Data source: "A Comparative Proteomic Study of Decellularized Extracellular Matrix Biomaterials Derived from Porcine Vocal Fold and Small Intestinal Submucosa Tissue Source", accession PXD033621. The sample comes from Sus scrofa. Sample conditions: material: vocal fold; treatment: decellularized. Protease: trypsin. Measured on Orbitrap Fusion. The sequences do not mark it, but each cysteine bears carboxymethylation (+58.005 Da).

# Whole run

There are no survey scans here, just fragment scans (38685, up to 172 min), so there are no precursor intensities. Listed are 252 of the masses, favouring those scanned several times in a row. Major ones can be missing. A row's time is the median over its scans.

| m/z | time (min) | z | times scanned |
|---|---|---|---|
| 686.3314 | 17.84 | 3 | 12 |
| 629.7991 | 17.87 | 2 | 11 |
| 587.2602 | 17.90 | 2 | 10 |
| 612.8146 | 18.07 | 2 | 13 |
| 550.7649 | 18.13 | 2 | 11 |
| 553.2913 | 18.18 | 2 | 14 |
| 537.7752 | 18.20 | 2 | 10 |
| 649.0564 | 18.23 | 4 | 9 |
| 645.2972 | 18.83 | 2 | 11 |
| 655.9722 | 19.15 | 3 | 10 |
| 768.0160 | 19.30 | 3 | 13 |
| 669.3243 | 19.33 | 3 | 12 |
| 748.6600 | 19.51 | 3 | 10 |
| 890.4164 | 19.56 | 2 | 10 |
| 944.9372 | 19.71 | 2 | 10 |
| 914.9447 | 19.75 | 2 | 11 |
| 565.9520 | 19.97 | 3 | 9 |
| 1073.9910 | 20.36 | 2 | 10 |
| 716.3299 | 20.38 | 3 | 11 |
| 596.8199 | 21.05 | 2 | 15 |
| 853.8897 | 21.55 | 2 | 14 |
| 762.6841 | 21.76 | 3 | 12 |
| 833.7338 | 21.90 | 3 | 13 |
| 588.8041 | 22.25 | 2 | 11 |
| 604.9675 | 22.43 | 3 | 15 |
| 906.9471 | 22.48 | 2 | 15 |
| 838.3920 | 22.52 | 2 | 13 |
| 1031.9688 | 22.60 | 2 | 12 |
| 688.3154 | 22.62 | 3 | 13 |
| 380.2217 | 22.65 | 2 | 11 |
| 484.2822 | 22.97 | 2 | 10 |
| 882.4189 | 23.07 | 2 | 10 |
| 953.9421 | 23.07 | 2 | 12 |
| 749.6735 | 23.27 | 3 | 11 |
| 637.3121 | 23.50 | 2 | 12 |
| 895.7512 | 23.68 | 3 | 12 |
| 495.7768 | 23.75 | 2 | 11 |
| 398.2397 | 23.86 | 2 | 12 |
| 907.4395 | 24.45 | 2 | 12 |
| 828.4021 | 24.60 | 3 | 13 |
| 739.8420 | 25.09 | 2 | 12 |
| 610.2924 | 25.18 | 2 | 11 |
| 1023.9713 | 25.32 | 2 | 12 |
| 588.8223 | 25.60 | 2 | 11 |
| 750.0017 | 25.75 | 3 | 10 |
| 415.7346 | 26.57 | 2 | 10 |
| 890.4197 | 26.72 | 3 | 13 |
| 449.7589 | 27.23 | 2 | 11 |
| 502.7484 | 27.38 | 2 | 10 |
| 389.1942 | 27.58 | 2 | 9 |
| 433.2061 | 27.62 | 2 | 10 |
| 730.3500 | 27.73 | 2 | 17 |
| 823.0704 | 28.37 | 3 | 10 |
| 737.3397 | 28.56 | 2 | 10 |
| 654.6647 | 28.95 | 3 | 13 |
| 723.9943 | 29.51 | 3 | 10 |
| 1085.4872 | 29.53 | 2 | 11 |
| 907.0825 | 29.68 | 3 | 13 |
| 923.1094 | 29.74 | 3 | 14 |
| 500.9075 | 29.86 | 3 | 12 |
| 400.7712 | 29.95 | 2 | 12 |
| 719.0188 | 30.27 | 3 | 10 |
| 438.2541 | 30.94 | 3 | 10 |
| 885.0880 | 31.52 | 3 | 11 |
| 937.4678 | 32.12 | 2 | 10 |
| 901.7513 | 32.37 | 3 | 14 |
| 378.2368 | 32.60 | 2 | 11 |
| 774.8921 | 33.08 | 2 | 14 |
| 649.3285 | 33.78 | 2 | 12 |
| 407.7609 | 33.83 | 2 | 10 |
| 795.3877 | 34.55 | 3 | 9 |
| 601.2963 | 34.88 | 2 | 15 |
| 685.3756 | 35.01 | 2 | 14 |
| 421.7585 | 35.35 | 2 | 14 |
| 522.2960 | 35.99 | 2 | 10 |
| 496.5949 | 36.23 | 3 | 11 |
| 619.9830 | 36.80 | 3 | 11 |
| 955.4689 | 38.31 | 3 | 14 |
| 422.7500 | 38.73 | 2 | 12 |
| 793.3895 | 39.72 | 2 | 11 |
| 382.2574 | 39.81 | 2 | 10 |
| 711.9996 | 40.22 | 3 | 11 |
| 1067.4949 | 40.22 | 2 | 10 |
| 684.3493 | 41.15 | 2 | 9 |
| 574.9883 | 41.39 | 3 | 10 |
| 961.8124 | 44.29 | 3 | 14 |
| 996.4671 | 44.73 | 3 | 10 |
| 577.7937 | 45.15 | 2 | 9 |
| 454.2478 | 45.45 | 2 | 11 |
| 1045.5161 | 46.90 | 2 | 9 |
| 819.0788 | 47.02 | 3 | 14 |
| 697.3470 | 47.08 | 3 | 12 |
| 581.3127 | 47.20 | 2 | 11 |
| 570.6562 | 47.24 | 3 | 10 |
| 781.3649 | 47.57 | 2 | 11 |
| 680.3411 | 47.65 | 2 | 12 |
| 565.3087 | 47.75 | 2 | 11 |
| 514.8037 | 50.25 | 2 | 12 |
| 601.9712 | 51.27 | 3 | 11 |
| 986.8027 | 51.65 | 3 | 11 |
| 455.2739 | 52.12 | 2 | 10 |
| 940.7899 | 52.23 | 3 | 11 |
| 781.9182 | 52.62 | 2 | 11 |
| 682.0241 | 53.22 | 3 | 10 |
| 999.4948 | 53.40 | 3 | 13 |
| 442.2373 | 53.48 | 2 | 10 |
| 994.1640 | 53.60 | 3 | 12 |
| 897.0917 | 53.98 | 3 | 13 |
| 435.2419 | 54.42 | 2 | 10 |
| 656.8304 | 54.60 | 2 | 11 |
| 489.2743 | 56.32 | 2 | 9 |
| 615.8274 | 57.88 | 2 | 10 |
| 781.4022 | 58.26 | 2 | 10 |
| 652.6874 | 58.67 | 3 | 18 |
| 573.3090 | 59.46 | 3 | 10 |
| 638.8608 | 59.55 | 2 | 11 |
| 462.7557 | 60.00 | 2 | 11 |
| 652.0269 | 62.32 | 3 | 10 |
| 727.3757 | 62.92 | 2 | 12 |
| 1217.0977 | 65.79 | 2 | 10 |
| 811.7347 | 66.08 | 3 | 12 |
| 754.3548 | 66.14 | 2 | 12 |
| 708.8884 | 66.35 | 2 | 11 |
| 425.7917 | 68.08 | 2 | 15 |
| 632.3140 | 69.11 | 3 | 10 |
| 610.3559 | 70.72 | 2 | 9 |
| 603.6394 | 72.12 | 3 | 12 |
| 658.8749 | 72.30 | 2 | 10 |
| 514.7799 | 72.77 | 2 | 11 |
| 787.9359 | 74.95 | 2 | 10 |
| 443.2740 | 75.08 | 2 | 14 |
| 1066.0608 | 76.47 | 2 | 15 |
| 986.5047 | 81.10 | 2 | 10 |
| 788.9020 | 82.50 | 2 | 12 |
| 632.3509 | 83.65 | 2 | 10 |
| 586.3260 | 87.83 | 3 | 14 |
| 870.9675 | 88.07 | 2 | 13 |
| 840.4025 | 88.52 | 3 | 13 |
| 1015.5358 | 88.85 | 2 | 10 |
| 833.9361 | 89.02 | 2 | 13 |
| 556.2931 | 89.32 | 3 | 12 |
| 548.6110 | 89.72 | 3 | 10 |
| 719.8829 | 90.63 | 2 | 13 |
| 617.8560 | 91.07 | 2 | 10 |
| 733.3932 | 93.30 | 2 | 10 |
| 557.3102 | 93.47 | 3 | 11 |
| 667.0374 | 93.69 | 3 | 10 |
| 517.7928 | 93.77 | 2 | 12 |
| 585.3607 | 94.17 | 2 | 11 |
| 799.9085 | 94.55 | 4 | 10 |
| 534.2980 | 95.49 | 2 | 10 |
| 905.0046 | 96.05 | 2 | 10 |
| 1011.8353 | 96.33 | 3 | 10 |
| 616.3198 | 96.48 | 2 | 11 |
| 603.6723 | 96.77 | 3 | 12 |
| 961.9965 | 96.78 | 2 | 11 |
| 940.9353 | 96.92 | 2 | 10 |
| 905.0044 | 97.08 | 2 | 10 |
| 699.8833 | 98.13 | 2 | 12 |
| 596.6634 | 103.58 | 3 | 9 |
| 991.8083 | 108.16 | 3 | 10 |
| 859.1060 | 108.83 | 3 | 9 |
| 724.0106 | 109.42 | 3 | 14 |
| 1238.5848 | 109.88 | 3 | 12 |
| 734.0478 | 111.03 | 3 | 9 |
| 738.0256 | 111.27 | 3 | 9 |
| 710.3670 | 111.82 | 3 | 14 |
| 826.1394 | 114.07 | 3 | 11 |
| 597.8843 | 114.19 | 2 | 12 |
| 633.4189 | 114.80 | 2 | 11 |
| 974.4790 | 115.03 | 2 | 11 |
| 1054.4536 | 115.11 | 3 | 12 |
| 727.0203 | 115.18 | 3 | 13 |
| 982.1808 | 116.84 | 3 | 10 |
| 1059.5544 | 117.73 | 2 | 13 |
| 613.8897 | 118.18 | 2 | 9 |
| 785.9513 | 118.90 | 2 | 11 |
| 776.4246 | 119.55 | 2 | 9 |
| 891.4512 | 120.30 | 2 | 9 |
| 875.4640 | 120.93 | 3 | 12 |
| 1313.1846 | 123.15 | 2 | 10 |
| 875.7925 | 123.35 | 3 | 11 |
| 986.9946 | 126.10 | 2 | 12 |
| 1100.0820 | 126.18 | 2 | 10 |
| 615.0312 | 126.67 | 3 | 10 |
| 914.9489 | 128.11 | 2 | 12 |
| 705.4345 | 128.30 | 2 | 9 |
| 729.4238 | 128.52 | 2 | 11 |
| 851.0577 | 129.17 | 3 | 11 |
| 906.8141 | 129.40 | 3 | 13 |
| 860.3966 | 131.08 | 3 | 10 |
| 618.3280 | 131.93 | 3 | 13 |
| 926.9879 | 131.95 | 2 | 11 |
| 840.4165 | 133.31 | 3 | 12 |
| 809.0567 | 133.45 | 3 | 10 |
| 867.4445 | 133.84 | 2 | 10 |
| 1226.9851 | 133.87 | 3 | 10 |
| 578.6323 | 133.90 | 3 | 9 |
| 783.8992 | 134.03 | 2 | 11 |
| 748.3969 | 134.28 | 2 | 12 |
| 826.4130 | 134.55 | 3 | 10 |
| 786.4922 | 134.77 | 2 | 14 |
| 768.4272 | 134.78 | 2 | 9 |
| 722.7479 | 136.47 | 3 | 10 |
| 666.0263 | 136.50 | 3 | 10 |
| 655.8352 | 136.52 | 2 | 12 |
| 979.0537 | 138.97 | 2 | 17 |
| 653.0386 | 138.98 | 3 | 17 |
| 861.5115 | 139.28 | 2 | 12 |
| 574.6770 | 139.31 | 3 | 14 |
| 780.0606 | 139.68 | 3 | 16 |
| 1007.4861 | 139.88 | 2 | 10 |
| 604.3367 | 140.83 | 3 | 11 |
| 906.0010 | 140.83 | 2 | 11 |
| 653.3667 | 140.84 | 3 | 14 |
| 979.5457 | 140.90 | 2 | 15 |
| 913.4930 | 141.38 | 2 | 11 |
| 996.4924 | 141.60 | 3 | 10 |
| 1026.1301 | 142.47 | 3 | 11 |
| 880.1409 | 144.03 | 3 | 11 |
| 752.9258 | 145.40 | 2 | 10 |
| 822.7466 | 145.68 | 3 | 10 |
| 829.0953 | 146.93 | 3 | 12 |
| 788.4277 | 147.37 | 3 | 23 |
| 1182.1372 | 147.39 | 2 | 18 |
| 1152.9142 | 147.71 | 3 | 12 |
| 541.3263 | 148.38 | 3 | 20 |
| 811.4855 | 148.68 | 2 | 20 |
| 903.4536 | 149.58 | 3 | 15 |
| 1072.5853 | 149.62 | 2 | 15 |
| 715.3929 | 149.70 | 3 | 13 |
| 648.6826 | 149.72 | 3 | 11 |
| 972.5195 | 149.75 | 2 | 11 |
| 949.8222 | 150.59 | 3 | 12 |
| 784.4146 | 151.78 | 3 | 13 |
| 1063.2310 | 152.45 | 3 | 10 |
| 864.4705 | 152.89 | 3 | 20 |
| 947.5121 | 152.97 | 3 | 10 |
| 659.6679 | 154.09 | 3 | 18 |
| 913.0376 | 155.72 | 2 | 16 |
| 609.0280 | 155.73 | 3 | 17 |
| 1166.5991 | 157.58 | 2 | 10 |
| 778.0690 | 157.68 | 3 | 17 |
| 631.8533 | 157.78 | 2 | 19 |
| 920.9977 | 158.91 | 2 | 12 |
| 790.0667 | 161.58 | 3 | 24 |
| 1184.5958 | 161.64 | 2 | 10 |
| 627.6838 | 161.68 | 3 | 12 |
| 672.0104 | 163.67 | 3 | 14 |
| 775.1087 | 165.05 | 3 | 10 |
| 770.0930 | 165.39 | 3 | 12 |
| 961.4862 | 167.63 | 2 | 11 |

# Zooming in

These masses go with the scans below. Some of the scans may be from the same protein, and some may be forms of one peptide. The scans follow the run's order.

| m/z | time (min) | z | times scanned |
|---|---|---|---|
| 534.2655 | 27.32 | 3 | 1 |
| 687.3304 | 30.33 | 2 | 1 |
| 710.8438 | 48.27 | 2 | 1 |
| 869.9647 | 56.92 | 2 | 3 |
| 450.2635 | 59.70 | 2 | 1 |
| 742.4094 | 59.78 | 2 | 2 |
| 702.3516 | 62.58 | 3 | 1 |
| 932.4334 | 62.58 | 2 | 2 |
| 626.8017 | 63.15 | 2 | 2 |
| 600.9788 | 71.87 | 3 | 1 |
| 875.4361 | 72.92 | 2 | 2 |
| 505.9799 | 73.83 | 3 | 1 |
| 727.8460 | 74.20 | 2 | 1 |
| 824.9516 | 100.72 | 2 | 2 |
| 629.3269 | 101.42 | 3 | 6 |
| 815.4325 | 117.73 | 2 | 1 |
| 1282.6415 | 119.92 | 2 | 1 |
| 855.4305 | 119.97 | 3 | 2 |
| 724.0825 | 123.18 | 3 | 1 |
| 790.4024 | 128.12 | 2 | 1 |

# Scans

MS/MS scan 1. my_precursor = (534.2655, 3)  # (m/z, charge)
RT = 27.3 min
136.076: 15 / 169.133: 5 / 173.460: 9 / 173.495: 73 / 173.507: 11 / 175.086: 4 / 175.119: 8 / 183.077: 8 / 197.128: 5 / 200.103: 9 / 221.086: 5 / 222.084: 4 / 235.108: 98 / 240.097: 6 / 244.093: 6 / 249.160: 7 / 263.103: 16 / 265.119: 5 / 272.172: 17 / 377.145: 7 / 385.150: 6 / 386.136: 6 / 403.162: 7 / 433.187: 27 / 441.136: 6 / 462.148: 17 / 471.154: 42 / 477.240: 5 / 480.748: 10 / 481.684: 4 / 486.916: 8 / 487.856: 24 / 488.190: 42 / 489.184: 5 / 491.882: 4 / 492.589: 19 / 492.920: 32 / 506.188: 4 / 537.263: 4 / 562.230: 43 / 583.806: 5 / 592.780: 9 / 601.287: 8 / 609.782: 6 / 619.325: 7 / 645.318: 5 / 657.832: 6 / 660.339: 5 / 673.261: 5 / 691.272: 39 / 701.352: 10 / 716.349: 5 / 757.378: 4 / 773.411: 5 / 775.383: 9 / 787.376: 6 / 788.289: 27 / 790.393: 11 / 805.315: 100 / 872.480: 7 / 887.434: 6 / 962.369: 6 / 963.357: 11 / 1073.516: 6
Possible identities: {"AQSLQSAQAAHDAFR": 0.90}
Protein: Periplakin (PPL, F1RK90)
Fragment annotation:
175.12 y1
645.32 y5
716.35 y6
787.38 y7
1073.52 y10
537.26 y10 2+
601.29 y11 2+
657.83 y12 2+
701.35 y13 2+
200.10 b2
592.78 y11-NH3 2+
183.08 b2-NH3

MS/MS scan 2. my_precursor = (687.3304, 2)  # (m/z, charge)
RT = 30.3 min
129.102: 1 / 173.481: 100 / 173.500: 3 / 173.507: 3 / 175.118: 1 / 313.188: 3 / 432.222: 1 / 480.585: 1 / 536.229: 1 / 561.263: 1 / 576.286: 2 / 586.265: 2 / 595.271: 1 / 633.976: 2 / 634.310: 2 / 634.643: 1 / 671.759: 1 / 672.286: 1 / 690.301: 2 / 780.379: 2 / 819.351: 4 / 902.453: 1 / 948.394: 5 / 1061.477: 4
Possible identities: {"LAQLEEEEGEAR": 0.99}
Protein: Periplakin (PPL, F1RK90)
Fragment annotation:
175.12 y1
432.22 y4
561.26 y5
690.30 y6
819.35 y7
948.39 y8
1061.48 y9
595.27 y10 2+
313.19 b3
586.27 y10-H2O 2+

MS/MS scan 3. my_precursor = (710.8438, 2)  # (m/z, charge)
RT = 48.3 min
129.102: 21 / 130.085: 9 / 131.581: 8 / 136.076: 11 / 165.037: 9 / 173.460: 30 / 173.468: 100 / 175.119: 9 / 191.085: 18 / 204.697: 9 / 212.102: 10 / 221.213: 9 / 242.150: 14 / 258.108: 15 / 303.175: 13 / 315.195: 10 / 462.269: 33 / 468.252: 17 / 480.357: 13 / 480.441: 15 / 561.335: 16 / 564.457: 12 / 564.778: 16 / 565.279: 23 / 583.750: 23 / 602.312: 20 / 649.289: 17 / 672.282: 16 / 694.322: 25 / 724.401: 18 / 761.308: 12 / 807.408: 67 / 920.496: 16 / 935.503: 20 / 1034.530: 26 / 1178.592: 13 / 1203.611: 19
Possible identities: {"GEAENILETETSK": 0.99}
Protein: Plasminogen receptor with a C-terminal lysine (PLGRKT, A0A8D0JQ42)
Fragment annotation:
565.28 y5
694.32 y6
807.41 y7
920.50 y8
1034.53 y9
258.11 b3
129.10 y1-H2O
130.09 y1-NH3

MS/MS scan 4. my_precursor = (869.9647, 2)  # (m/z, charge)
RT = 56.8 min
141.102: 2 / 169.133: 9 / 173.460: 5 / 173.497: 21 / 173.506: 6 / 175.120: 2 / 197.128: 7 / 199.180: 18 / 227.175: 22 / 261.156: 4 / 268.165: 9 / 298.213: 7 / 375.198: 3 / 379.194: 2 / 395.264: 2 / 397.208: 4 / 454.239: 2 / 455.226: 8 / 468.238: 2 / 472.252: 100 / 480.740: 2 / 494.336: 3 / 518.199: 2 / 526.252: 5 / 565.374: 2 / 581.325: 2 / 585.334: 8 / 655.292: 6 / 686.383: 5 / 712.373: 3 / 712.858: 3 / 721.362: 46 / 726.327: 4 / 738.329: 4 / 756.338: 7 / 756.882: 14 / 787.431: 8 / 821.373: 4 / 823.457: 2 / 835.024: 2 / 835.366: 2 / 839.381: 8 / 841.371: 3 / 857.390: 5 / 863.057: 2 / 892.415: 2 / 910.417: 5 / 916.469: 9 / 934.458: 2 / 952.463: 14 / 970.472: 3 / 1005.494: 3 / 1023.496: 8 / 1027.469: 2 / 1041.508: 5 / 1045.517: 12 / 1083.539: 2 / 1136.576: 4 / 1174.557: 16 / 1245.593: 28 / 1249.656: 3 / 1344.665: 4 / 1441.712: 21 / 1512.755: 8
Possible identities: {"LIAPVAEEETTIPNNK": 0.99}
Protein: L-lactate dehydrogenase B chain (LDHB, P00336)
Fragment annotation:
261.16 y2
375.20 y3
472.25 y4
585.33 y5
686.38 y6
787.43 y7
916.47 y8
1045.52 y9
1174.56 y10
1245.59 y11
1344.67 y12
1441.71 y13
721.36 y13 2+
1512.76 y14
756.88 y14 2+
227.18 b2
298.21 b3
395.26 b4
494.34 b5
565.37 b6
823.46 b8
454.24 y4-H2O
455.23 y4-NH3
1136.58 b11-H2O
199.18 a2
169.13 int PV-CO
197.13 int PV
268.17 int APV
397.21 int PVAE
526.25 int PVAEE
655.29 int PVAEEE

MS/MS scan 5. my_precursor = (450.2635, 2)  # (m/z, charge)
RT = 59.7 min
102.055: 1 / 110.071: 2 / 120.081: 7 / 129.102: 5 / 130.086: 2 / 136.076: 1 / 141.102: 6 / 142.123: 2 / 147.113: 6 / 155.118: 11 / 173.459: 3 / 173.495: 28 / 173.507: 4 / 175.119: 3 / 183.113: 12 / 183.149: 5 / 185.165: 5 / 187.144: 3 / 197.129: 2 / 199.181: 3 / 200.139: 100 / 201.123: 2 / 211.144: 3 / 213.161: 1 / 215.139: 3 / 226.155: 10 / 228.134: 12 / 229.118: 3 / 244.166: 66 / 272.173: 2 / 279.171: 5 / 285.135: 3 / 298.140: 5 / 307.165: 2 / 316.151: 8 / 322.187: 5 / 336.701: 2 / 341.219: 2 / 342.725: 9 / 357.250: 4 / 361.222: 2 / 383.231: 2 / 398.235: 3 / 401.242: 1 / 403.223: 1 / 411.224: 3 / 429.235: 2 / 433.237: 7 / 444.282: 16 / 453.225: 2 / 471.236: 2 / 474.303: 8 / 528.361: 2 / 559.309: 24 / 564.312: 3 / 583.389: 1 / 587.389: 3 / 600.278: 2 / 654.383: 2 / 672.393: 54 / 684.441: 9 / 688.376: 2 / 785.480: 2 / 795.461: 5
Possible identities: {"NIIDSLPK": 0.99}
Protein: Parotid secretory protein (A0A4X1T1Z0)
Fragment annotation:
147.11 y1
244.17 y2
357.25 y3
444.28 y4
559.31 y5
672.39 y6
336.70 y6 2+
785.48 y7
228.13 b2
341.22 b3
129.10 y1-H2O
130.09 y1-NH3
226.16 y2-H2O
654.38 y6-H2O
200.14 a2
183.11 int SL-H2O
183.15 int LP-CO
201.12 int SL
211.14 int LP
229.12 int ID
298.14 int IDS-H2O
316.15 int IDS
429.24 int IIDS

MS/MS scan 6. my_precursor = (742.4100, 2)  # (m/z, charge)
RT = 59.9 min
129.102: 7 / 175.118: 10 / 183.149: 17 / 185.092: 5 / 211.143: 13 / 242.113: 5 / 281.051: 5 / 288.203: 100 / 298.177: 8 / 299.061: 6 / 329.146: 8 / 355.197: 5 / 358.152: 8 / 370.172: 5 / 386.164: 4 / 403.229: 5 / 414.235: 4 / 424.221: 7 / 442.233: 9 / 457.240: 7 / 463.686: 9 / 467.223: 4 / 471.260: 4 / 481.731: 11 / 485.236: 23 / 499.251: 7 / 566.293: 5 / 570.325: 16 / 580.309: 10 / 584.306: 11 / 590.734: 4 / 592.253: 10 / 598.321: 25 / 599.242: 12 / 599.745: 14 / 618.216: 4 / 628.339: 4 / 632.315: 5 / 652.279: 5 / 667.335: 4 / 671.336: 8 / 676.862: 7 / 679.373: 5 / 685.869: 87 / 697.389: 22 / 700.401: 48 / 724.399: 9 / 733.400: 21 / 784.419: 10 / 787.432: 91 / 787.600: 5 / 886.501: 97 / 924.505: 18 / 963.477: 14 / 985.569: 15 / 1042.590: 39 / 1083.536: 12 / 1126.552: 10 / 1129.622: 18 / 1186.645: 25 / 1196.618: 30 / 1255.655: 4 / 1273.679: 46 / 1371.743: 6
Possible identities: {"LPSGSGVVSPTVDIR": 0.99}
Protein: AHNAK nucleoprotein (AHNAK, A0ABB5UP96)
Fragment annotation:
175.12 y1
288.20 y2
403.23 y3
700.40 y6
787.43 y7
886.50 y8
985.57 y9
1042.59 y10
1129.62 y11
1186.65 y12
1273.68 y13
685.87 y14 2+
211.14 b2
298.18 b3
355.20 b4
442.23 b5
499.25 b6
598.32 b7
697.39 b8
784.42 b9
1196.62 b13
1255.66 y13-H2O
628.34 y13-H2O 2+
676.86 y14-H2O 2+
424.22 b5-H2O
580.31 b7-H2O
679.37 b8-H2O
183.15 a2
414.24 a5
471.26 a6
570.33 a7
733.40 precursor-H2O 2+
185.09 int PS
242.11 int PSG
329.15 int PSGS
485.24 int PSGSGV

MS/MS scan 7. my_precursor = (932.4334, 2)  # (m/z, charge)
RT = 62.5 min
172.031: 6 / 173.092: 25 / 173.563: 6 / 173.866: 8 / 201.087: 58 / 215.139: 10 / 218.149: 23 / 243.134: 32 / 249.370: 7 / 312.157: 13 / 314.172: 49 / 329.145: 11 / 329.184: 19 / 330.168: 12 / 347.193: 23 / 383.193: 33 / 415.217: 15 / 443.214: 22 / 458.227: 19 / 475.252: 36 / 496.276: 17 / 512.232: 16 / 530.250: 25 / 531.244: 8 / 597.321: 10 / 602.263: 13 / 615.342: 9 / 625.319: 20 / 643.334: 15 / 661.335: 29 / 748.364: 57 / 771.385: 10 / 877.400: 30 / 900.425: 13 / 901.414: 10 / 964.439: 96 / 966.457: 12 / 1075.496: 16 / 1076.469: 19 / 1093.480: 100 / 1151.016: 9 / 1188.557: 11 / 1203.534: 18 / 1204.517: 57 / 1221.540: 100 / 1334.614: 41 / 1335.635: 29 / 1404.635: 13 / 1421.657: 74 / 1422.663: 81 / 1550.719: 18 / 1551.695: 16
Possible identities: {"AELESLQESESWQEAK": 0.99}
Protein: Parotid secretory protein (A0A4X1T1Z0)
Fragment annotation:
218.15 y2
347.19 y3
475.25 y4
661.34 y5
748.36 y6
877.40 y7
964.44 y8
1093.48 y9
1221.54 y10
1334.61 y11
1421.66 y12
1550.72 y13
201.09 b2
314.17 b3
443.21 b4
530.25 b5
643.33 b6
771.39 b7
900.43 b8
1203.53 b11
329.18 y3-H2O
330.17 y3-NH3
458.23 y4-NH3
1076.47 y9-NH3
1204.52 y10-NH3
602.26 y10-H2O 2+
1404.64 y12-NH3
512.23 b5-H2O
625.32 b6-H2O
173.09 a2
415.22 a4
215.14 int EL-CO
243.13 int EL
329.15 int QEA
1422.66 y12 isotope

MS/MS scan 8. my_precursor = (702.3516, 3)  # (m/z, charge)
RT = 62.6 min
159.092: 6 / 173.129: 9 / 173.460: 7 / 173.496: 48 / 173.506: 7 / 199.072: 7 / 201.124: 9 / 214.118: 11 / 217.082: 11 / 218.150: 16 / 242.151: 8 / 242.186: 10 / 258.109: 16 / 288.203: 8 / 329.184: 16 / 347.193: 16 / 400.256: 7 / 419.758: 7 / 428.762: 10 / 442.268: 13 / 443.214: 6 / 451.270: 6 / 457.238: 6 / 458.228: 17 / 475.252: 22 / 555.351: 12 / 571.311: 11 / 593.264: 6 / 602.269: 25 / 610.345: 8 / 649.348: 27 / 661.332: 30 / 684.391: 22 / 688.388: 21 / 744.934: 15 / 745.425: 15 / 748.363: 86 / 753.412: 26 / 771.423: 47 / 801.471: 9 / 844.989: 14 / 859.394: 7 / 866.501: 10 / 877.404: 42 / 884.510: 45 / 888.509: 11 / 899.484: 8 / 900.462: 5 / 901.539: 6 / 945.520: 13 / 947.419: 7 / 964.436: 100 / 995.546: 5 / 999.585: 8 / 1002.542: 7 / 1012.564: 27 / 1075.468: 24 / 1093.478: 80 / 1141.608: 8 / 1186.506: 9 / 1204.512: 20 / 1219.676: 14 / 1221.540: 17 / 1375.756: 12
Against scan 7, the neutral mass is about 241.18 Da heavier. The peaks in common include that scan's y3, y4, y5, y6, y7, y8, y9 and y10. Moved by the same mass: that scan's b2 to 442.27 (b4 here), b3 to 555.35 (b5 here), b4 to 684.39 (b6 here), b5 to 771.42 (b7 here), b6 to 884.51 (b8 here).
Possible identities: {"LKAELESLQESESWQEAK": 0.99}
Protein: Parotid secretory protein (A0A4X1T1Z0)
Fragment annotation:
218.15 y2
347.19 y3
475.25 y4
661.33 y5
748.36 y6
877.40 y7
964.44 y8
1093.48 y9
1221.54 y10
242.19 b2
442.27 b4
555.35 b5
684.39 b6
771.42 b7
884.51 b8
1012.56 b9
1141.61 b10
571.31 b10 2+
201.12 y2-NH3
329.18 y3-H2O
457.24 y4-H2O
458.23 y4-NH3
859.39 y7-H2O
947.42 y8-NH3
1075.47 y9-H2O
1204.51 y10-NH3
602.27 y10-H2O 2+
753.41 b7-H2O
866.50 b8-H2O
995.55 b9-NH3
199.07 int ES-H2O
217.08 int ES
242.15 int LQ
258.11 int QE
443.21 int AELE
159.09 imm(W)

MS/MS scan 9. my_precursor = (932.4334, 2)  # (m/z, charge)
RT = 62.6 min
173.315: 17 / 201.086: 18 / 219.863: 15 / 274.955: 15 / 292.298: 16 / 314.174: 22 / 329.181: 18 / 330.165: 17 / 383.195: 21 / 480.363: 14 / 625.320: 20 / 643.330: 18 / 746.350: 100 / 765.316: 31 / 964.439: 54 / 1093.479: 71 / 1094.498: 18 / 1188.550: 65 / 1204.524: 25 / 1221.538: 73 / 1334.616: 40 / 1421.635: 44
The same precursor as scan 7 and at about the same time. Shared peaks include scan 7's b2, b3, b6, y8, y9, y10, y11 and y12.
Possible identities: {"AELESLQESESWQEAK": 0.90}
Protein: Parotid secretory protein (A0A4X1T1Z0)
Fragment annotation:
964.44 y8
1093.48 y9
1221.54 y10
1334.62 y11
1421.64 y12
201.09 b2
314.17 b3
643.33 b6
329.18 y3-H2O
330.17 y3-NH3
1204.52 y10-NH3
625.32 b6-H2O

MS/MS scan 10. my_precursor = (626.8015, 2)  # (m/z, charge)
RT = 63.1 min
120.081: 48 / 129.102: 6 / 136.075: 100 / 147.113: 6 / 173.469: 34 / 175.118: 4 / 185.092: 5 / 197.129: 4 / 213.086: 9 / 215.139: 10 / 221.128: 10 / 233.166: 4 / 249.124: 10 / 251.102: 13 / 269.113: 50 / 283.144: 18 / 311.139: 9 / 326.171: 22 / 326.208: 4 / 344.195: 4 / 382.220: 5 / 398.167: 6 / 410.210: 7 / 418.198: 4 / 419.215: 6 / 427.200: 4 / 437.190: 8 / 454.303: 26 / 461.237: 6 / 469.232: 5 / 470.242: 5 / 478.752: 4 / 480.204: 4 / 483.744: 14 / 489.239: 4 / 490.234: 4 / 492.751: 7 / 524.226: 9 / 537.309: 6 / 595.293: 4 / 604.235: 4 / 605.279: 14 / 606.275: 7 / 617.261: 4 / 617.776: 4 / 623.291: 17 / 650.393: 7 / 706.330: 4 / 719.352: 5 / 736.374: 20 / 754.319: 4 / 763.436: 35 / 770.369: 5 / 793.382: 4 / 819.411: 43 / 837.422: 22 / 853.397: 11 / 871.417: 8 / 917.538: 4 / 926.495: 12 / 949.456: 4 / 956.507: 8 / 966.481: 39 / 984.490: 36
Possible identities: {"GNHQSVLTFYS": 0.99}
Protein: Solute carrier family 12 member 2 (SLC12A2, A0A8D1UYF1)
Fragment annotation:
269.11 y2
437.19 b4
524.23 b5
623.29 b6
736.37 b7
837.42 b8
419.22 b8 2+
984.49 b9
492.75 b9 2+
251.10 y2-H2O
398.17 y3-H2O
605.28 b6-H2O
719.35 b7-NH3
819.41 b8-H2O
410.21 b8-H2O 2+
966.48 b9-H2O
483.74 b9-H2O 2+
595.29 a6
197.13 int LT-H2O
215.14 int LT
221.13 int TF-CO
249.12 int TF
283.14 int FY-CO
311.14 int FY
120.08 imm(F)
136.08 imm(Y)

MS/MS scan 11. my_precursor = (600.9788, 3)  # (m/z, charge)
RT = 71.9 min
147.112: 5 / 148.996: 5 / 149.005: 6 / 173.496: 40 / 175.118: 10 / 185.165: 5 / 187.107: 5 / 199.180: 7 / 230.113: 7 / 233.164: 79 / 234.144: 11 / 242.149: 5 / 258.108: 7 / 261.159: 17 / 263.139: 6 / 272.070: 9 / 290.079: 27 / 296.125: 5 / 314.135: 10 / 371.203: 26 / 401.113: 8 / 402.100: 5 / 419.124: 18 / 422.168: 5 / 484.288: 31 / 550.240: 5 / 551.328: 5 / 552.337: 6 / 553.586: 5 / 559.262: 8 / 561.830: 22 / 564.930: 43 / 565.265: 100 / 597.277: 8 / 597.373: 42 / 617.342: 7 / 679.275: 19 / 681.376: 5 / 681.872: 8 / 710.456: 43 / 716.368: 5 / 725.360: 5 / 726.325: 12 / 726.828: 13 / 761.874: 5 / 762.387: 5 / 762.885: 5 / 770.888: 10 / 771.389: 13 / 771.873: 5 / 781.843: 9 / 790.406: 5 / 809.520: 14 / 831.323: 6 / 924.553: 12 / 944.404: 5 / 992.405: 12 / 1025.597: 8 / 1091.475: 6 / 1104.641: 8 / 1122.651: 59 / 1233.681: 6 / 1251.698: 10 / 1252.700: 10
Possible identities: {"FICQEPTDVIIIHSK": 0.99}
Protein: a variant or close relative of Aminopeptidase N (ANPEP, P15145)
Fragment annotation:
147.11 y1
234.14 y2
371.20 y3
484.29 y4
597.37 y5
710.46 y6
809.52 y7
924.55 y8
1025.60 y9
1122.65 y10
561.83 y10 2+
1251.70 y11
770.89 y13 2+
261.16 b2
550.24 b4
679.28 b5
992.41 b8
1091.48 b9
1104.64 y10-H2O
1233.68 y11-H2O
617.34 y11-H2O 2+
681.38 y12-H2O 2+
681.87 y12-NH3 2+
761.87 y13-H2O 2+
233.16 a2
230.11 int QE-CO
258.11 int QE
290.08 int CQ
296.13 int PTD-H2O
314.14 int PTD
401.11 int CQE-H2O
419.12 int CQE
771.39 y13 2+ isotope
1252.70 y11 isotope

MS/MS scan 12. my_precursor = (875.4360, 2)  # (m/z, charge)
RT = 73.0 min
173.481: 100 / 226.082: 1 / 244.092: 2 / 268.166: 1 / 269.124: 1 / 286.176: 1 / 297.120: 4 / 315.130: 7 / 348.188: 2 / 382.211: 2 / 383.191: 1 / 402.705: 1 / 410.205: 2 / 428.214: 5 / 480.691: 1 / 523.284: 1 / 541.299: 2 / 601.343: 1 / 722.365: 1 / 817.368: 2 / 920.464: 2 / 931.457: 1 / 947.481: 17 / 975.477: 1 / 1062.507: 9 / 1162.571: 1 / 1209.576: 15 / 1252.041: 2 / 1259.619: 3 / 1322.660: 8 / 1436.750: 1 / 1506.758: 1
Possible identities: {"ENALLFDPQSSSISNK": 0.99}
Protein: Aminopeptidase N (ANPEP, P15145)
Fragment annotation:
348.19 y3
722.37 y7
947.48 y9
1062.51 y10
1209.58 y11
1322.66 y12
244.09 b2
315.13 b3
428.21 b4
541.30 b5
226.08 b2-H2O
297.12 b3-H2O
410.21 b4-H2O
523.28 b5-H2O

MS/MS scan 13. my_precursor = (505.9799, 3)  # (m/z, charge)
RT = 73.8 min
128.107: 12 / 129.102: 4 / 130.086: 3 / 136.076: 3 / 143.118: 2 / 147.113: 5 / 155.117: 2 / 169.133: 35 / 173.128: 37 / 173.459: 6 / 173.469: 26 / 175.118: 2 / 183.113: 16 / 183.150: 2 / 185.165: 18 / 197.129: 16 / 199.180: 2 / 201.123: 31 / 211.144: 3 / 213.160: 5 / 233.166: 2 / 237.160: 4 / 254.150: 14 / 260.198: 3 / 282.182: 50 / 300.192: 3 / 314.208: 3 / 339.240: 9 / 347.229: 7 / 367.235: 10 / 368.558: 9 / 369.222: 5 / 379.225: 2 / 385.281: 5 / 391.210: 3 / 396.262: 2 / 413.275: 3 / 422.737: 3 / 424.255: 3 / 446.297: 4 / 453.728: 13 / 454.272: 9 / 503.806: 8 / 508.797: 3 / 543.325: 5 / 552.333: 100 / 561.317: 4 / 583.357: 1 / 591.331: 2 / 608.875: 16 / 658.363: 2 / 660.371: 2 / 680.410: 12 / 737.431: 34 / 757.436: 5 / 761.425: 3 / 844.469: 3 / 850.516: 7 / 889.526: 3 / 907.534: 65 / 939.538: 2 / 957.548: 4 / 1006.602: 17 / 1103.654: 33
Possible identities: {"VTVIPVGIGPHVSLK": 0.99}
Protein: von Willebrand factor (VWF, Q28833)
Fragment annotation:
147.11 y1
260.20 y2
347.23 y3
446.30 y4
583.36 y5
680.41 y6
737.43 y7
369.22 y7 2+
850.52 y8
907.53 y9
454.27 y9 2+
1006.60 y10
503.81 y10 2+
1103.65 y11
552.33 y11 2+
608.88 y12 2+
201.12 b2
300.19 b3
413.28 b4
129.10 y1-H2O
130.09 y1-NH3
889.53 y9-H2O
543.33 y11-H2O 2+
183.11 b2-H2O
282.18 b3-H2O
173.13 a2
385.28 a4
169.13 int PV-CO
183.15 int IP-CO
185.17 int VI-CO
197.13 int PV
211.14 int IP
213.16 int VI
254.15 int PVG
314.21 int TVI
367.24 int IPVG
391.21 int GPHV
424.26 int PVGIG

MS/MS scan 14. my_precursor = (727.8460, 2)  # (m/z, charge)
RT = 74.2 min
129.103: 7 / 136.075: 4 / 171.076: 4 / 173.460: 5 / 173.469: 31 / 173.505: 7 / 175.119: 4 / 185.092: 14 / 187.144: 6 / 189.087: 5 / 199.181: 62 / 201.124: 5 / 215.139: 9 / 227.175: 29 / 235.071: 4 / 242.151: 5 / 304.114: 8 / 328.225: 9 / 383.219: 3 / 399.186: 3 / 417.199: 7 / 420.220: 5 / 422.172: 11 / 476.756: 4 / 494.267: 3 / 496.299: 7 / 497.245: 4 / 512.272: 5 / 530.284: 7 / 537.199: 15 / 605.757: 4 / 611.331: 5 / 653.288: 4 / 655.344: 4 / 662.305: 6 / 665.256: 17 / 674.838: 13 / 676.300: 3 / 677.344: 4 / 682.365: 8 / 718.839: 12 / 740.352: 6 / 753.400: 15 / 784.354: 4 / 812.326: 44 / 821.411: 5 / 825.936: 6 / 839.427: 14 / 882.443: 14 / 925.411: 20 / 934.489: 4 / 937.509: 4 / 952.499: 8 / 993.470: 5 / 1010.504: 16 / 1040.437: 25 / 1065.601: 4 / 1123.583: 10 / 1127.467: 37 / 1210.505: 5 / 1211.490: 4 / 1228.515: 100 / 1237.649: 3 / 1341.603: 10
Possible identities: {"ILTSDIFQDCNK": 0.99}
Protein: von Willebrand factor (VWF, Q28833)
Fragment annotation:
422.17 y3
537.20 y4
665.26 y5
812.33 y6
925.41 y7
1040.44 y8
1127.47 y9
1228.52 y10
1341.60 y11
227.18 b2
328.23 b3
530.28 b5
129.10 y1-H2O
1210.51 y10-H2O
1211.49 y10-NH3
605.76 y10-H2O 2+
662.31 y11-H2O 2+
512.27 b5-H2O
199.18 a2
718.84 precursor-H2O 2+
171.08 int TS-H2O
187.14 int LT-CO
189.09 int TS
215.14 int LT
304.11 int TSD
417.20 int LTSD

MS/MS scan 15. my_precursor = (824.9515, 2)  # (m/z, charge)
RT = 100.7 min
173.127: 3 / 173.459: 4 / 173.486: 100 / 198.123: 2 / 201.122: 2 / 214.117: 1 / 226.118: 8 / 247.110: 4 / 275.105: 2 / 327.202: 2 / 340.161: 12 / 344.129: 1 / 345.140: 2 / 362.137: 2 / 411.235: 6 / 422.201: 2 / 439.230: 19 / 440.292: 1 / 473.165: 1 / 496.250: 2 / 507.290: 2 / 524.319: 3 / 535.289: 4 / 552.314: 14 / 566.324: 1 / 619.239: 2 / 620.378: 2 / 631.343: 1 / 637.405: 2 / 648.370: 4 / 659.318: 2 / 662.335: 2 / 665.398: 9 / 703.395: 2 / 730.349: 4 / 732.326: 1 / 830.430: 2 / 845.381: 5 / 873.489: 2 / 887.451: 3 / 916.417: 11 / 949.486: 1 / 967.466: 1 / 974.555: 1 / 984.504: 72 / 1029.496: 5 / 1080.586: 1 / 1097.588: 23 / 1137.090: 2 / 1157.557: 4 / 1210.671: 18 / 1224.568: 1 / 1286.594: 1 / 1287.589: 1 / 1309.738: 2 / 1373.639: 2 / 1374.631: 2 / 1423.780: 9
Possible identities: {"PQNVILPGPAPWGFR": 0.99}
Protein: PDZ and LIM domain protein 3 (PDLIM3, Q6QGC0)
Fragment annotation:
662.34 y5
830.43 y7
887.45 y8
984.50 y9
1097.59 y10
1210.67 y11
1309.74 y12
1423.78 y13
226.12 b2
340.16 b3
439.23 b4
552.31 b5
665.40 b6
422.20 b4-NH3
535.29 b5-NH3
648.37 b6-NH3
198.12 a2
411.24 a4
524.32 a5
637.41 a6
214.12 int NV
327.20 int NVI

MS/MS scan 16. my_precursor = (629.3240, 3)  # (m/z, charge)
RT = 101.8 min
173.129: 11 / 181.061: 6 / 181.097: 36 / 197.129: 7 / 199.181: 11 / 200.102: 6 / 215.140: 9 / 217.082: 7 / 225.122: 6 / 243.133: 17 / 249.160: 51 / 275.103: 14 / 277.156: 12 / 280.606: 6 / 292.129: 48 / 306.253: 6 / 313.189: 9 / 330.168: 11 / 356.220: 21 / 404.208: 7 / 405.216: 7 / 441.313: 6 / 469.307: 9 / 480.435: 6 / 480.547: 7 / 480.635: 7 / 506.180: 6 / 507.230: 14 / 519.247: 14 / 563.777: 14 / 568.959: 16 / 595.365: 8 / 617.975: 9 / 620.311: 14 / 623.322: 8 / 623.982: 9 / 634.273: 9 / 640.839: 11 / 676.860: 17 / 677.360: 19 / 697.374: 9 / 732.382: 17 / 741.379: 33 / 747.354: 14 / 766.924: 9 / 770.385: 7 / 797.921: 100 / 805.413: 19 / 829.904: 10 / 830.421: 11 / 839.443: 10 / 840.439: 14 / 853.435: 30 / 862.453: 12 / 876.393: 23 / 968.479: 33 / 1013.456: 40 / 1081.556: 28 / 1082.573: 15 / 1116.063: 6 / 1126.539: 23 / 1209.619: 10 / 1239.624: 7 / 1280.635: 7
Possible identities: {"YQIELLLHELDDQEK": 0.99}
Protein: Periplakin (PPL, F1RK90)
Fragment annotation:
404.21 y3
519.25 y4
634.27 y5
747.35 y6
876.39 y7
1013.46 y8
507.23 y8 2+
1126.54 y9
563.78 y9 2+
1239.62 y10
620.31 y10 2+
676.86 y11 2+
741.38 y12 2+
797.92 y13 2+
292.13 b2
405.22 b3
732.38 y12-H2O 2+
853.44 y14-NH3 2+
275.10 b2-NH3
623.32 precursor-H2O 3+
215.14 int IE-CO
225.12 int IE-H2O
243.13 int IE
356.22 int IEL
677.36 y11 2+ isotope
Likely co-fragmented peptide: YLSELAQLEEDVHLAR (3+, m/z 629.33): b2 277.16, y5 595.37, b7 805.41, y7 839.44, y8 968.48, y10 1209.62

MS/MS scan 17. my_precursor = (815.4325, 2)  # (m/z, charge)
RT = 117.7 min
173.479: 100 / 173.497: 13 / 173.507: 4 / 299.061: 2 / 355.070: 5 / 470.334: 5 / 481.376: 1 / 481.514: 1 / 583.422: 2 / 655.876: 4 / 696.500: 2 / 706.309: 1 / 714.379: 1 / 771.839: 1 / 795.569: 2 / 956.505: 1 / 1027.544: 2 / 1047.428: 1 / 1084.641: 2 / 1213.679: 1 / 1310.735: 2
Possible identities: {"FGDPECQVILPLLK": 0.90}
Protein: Trifunctional purine biosynthetic protein adenosine-3 (A0A480JW12)
Fragment annotation:
470.33 y4
583.42 y5
696.50 y6
795.57 y7
1084.64 y9
1213.68 y10
1310.74 y11
655.88 y11 2+
1047.43 b9

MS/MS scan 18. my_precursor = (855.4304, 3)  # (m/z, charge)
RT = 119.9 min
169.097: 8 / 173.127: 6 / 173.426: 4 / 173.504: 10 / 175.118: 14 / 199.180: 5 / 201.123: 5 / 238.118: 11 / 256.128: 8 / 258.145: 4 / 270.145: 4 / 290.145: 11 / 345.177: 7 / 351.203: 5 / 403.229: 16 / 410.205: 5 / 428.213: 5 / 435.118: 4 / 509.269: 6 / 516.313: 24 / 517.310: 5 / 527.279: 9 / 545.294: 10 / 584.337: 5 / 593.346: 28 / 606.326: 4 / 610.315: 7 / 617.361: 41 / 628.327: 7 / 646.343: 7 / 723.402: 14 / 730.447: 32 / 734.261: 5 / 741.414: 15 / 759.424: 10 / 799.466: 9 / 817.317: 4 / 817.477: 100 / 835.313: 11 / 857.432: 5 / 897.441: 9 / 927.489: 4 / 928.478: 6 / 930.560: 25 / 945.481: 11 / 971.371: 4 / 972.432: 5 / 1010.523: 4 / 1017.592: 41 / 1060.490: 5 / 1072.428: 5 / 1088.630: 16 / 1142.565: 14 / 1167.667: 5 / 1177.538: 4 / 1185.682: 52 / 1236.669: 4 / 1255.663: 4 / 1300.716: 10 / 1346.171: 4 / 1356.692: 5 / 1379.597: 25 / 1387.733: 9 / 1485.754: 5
Possible identities: {"TGVSTVTLGECASDPASISLTLLDR": 0.99}
Protein: Parotid secretory protein (A0A4X1T1Z0)
Fragment annotation:
175.12 y1
290.15 y2
403.23 y3
516.31 y4
617.36 y5
730.45 y6
817.48 y7
930.56 y8
1017.59 y9
1088.63 y10
1185.68 y11
593.35 y11 2+
1300.72 y12
1387.73 y13
258.15 b3
345.18 b4
545.29 b6
646.34 b7
759.42 b8
945.48 b10
1177.54 b12
1379.60 b14
799.47 y7-H2O
1167.67 y11-H2O
584.34 y11-H2O 2+
428.21 b5-H2O
527.28 b6-H2O
628.33 b7-H2O
741.41 b8-H2O
927.49 b10-H2O
169.10 int PA
173.13 int TV-CO
201.12 int TV
238.12 int PAS-H2O
256.13 int PAS
435.12 int CASD

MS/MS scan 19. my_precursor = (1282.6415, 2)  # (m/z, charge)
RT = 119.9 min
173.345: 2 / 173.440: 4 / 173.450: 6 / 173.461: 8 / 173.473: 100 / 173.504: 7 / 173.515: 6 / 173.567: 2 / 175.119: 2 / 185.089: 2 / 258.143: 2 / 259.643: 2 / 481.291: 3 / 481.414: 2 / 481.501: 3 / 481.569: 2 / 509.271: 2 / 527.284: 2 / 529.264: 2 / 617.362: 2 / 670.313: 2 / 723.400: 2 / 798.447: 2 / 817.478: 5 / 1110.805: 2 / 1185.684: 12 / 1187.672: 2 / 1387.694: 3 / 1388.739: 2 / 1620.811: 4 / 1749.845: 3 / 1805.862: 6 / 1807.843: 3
The same neutral mass as scan 18, at another charge and at about the same time. The peaks in common include scan 18's b3, y1, y5, y7 and y11.
Possible identities: {"TGVSTVTLGECASDPASISLTLLDR": 0.90}
Protein: Parotid secretory protein (A0A4X1T1Z0)
Fragment annotation:
175.12 y1
617.36 y5
817.48 y7
1185.68 y11
1805.86 y17
258.14 b3
527.28 b6-H2O

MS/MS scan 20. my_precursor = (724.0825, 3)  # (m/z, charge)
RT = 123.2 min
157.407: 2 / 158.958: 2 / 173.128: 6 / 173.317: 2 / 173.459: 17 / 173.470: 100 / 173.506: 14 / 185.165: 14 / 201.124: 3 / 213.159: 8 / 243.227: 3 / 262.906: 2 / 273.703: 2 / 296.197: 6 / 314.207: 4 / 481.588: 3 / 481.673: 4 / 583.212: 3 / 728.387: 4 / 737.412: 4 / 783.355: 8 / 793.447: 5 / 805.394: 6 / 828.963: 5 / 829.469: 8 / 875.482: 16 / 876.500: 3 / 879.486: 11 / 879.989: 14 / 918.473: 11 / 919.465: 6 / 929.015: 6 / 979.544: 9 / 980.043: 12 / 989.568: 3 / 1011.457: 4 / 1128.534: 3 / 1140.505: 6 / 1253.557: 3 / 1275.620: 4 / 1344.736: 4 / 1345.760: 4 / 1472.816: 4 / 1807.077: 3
Possible identities: {"VLTVTAIQENLISALEEAKK": 0.90}
Protein: Trifunctional purine biosynthetic protein adenosine-3 (A0A480JW12)
Fragment annotation:
875.48 y8
1344.74 y12
793.45 y14 2+
828.96 y15 2+
879.49 y16 2+
929.02 y17 2+
979.54 y18 2+
213.16 b2
314.21 b3
728.39 y13-NH3 2+
296.20 b3-H2O
185.17 a2
829.47 y15 2+ isotope
879.99 y16 2+ isotope
980.04 y18 2+ isotope

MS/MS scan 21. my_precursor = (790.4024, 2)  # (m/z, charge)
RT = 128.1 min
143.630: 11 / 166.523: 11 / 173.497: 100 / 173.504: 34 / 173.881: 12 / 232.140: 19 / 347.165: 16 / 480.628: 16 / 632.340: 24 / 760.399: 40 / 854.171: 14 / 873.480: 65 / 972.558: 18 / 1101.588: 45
Possible identities: {"SDLYEVIQATLDGR": 0.99}
Protein: Trifunctional purine biosynthetic protein adenosine-3 (A0A480JW12)
Fragment annotation:
232.14 y2
347.17 y3
632.34 y6
760.40 y7
873.48 y8
972.56 y9
1101.59 y10

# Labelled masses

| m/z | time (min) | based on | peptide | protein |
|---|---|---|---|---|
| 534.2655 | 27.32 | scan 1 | AQSLQSAQAAHDAFR | PPL |
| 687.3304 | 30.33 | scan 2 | LAQLEEEEGEAR | PPL |
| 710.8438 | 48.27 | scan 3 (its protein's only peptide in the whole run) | GEAENILETETSK | PLGRKT (rests on one peptide) |
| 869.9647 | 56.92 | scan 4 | LIAPVAEEETTIPNNK | LDHB |
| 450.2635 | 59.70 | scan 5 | NIIDSLPK | Parotid secretory protein (A0A4X1T1Z0) |
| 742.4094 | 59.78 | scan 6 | LPSGSGVVSPTVDIR | AHNAK |
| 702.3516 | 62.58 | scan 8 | LKAELESLQESESWQEAK | Parotid secretory protein (A0A4X1T1Z0) |
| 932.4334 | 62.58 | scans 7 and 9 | AELESLQESESWQEAK | Parotid secretory protein (A0A4X1T1Z0) |
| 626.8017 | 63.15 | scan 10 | GNHQSVLTFYS | SLC12A2 |
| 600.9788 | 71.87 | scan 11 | FICQEPTDVIIIHSK | a variant or close relative of ANPEP |
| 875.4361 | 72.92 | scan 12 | ENALLFDPQSSSISNK | ANPEP |
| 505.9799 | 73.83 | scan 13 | VTVIPVGIGPHVSLK | VWF |
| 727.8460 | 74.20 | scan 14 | ILTSDIFQDCNK | VWF |
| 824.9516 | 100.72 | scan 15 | PQNVILPGPAPWGFR | PDLIM3 |
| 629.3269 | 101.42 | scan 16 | YQIELLLHELDDQEK | PPL |
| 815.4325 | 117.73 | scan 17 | FGDPECQVILPLLK | Trifunctional purine biosynthetic protein adenosine-3 (A0A480JW12) |
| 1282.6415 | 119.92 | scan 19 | TGVSTVTLGECASDPASISLTLLDR | Parotid secretory protein (A0A4X1T1Z0) |
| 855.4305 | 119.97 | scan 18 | TGVSTVTLGECASDPASISLTLLDR | Parotid secretory protein (A0A4X1T1Z0) |
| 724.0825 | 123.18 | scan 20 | VLTVTAIQENLISALEEAKK | Trifunctional purine biosynthetic protein adenosine-3 (A0A480JW12) |
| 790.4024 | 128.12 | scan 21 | SDLYEVIQATLDGR | Trifunctional purine biosynthetic protein adenosine-3 (A0A480JW12) |

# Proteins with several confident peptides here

- Scans 1, 2 and 16: 3 peptides of Periplakin (PPL, F1RK90). These scans cover residues 525-539, 892-906 and 1596-1607 of its 1925 residues.
- Scans 5, 7, 8, 9, 18 and 19: 4 peptides of Parotid secretory protein (A0A4X1T1Z0). These scans cover residues 54-71, 160-184 and 230-237 of its 238 residues.
- Scans 11 and 12: 2 peptides of Aminopeptidase N (ANPEP, P15145) or of its close relatives.
- Scans 13 and 14: 2 peptides of von Willebrand factor (VWF, Q28833). These scans cover residues 736-747 and 1079-1093 of its 2482 residues.
- Scans 17, 20 and 21: 3 peptides of Trifunctional purine biosynthetic protein adenosine-3 (A0A480JW12). These scans cover residues 293-320 and 386-405 of its 1010 residues.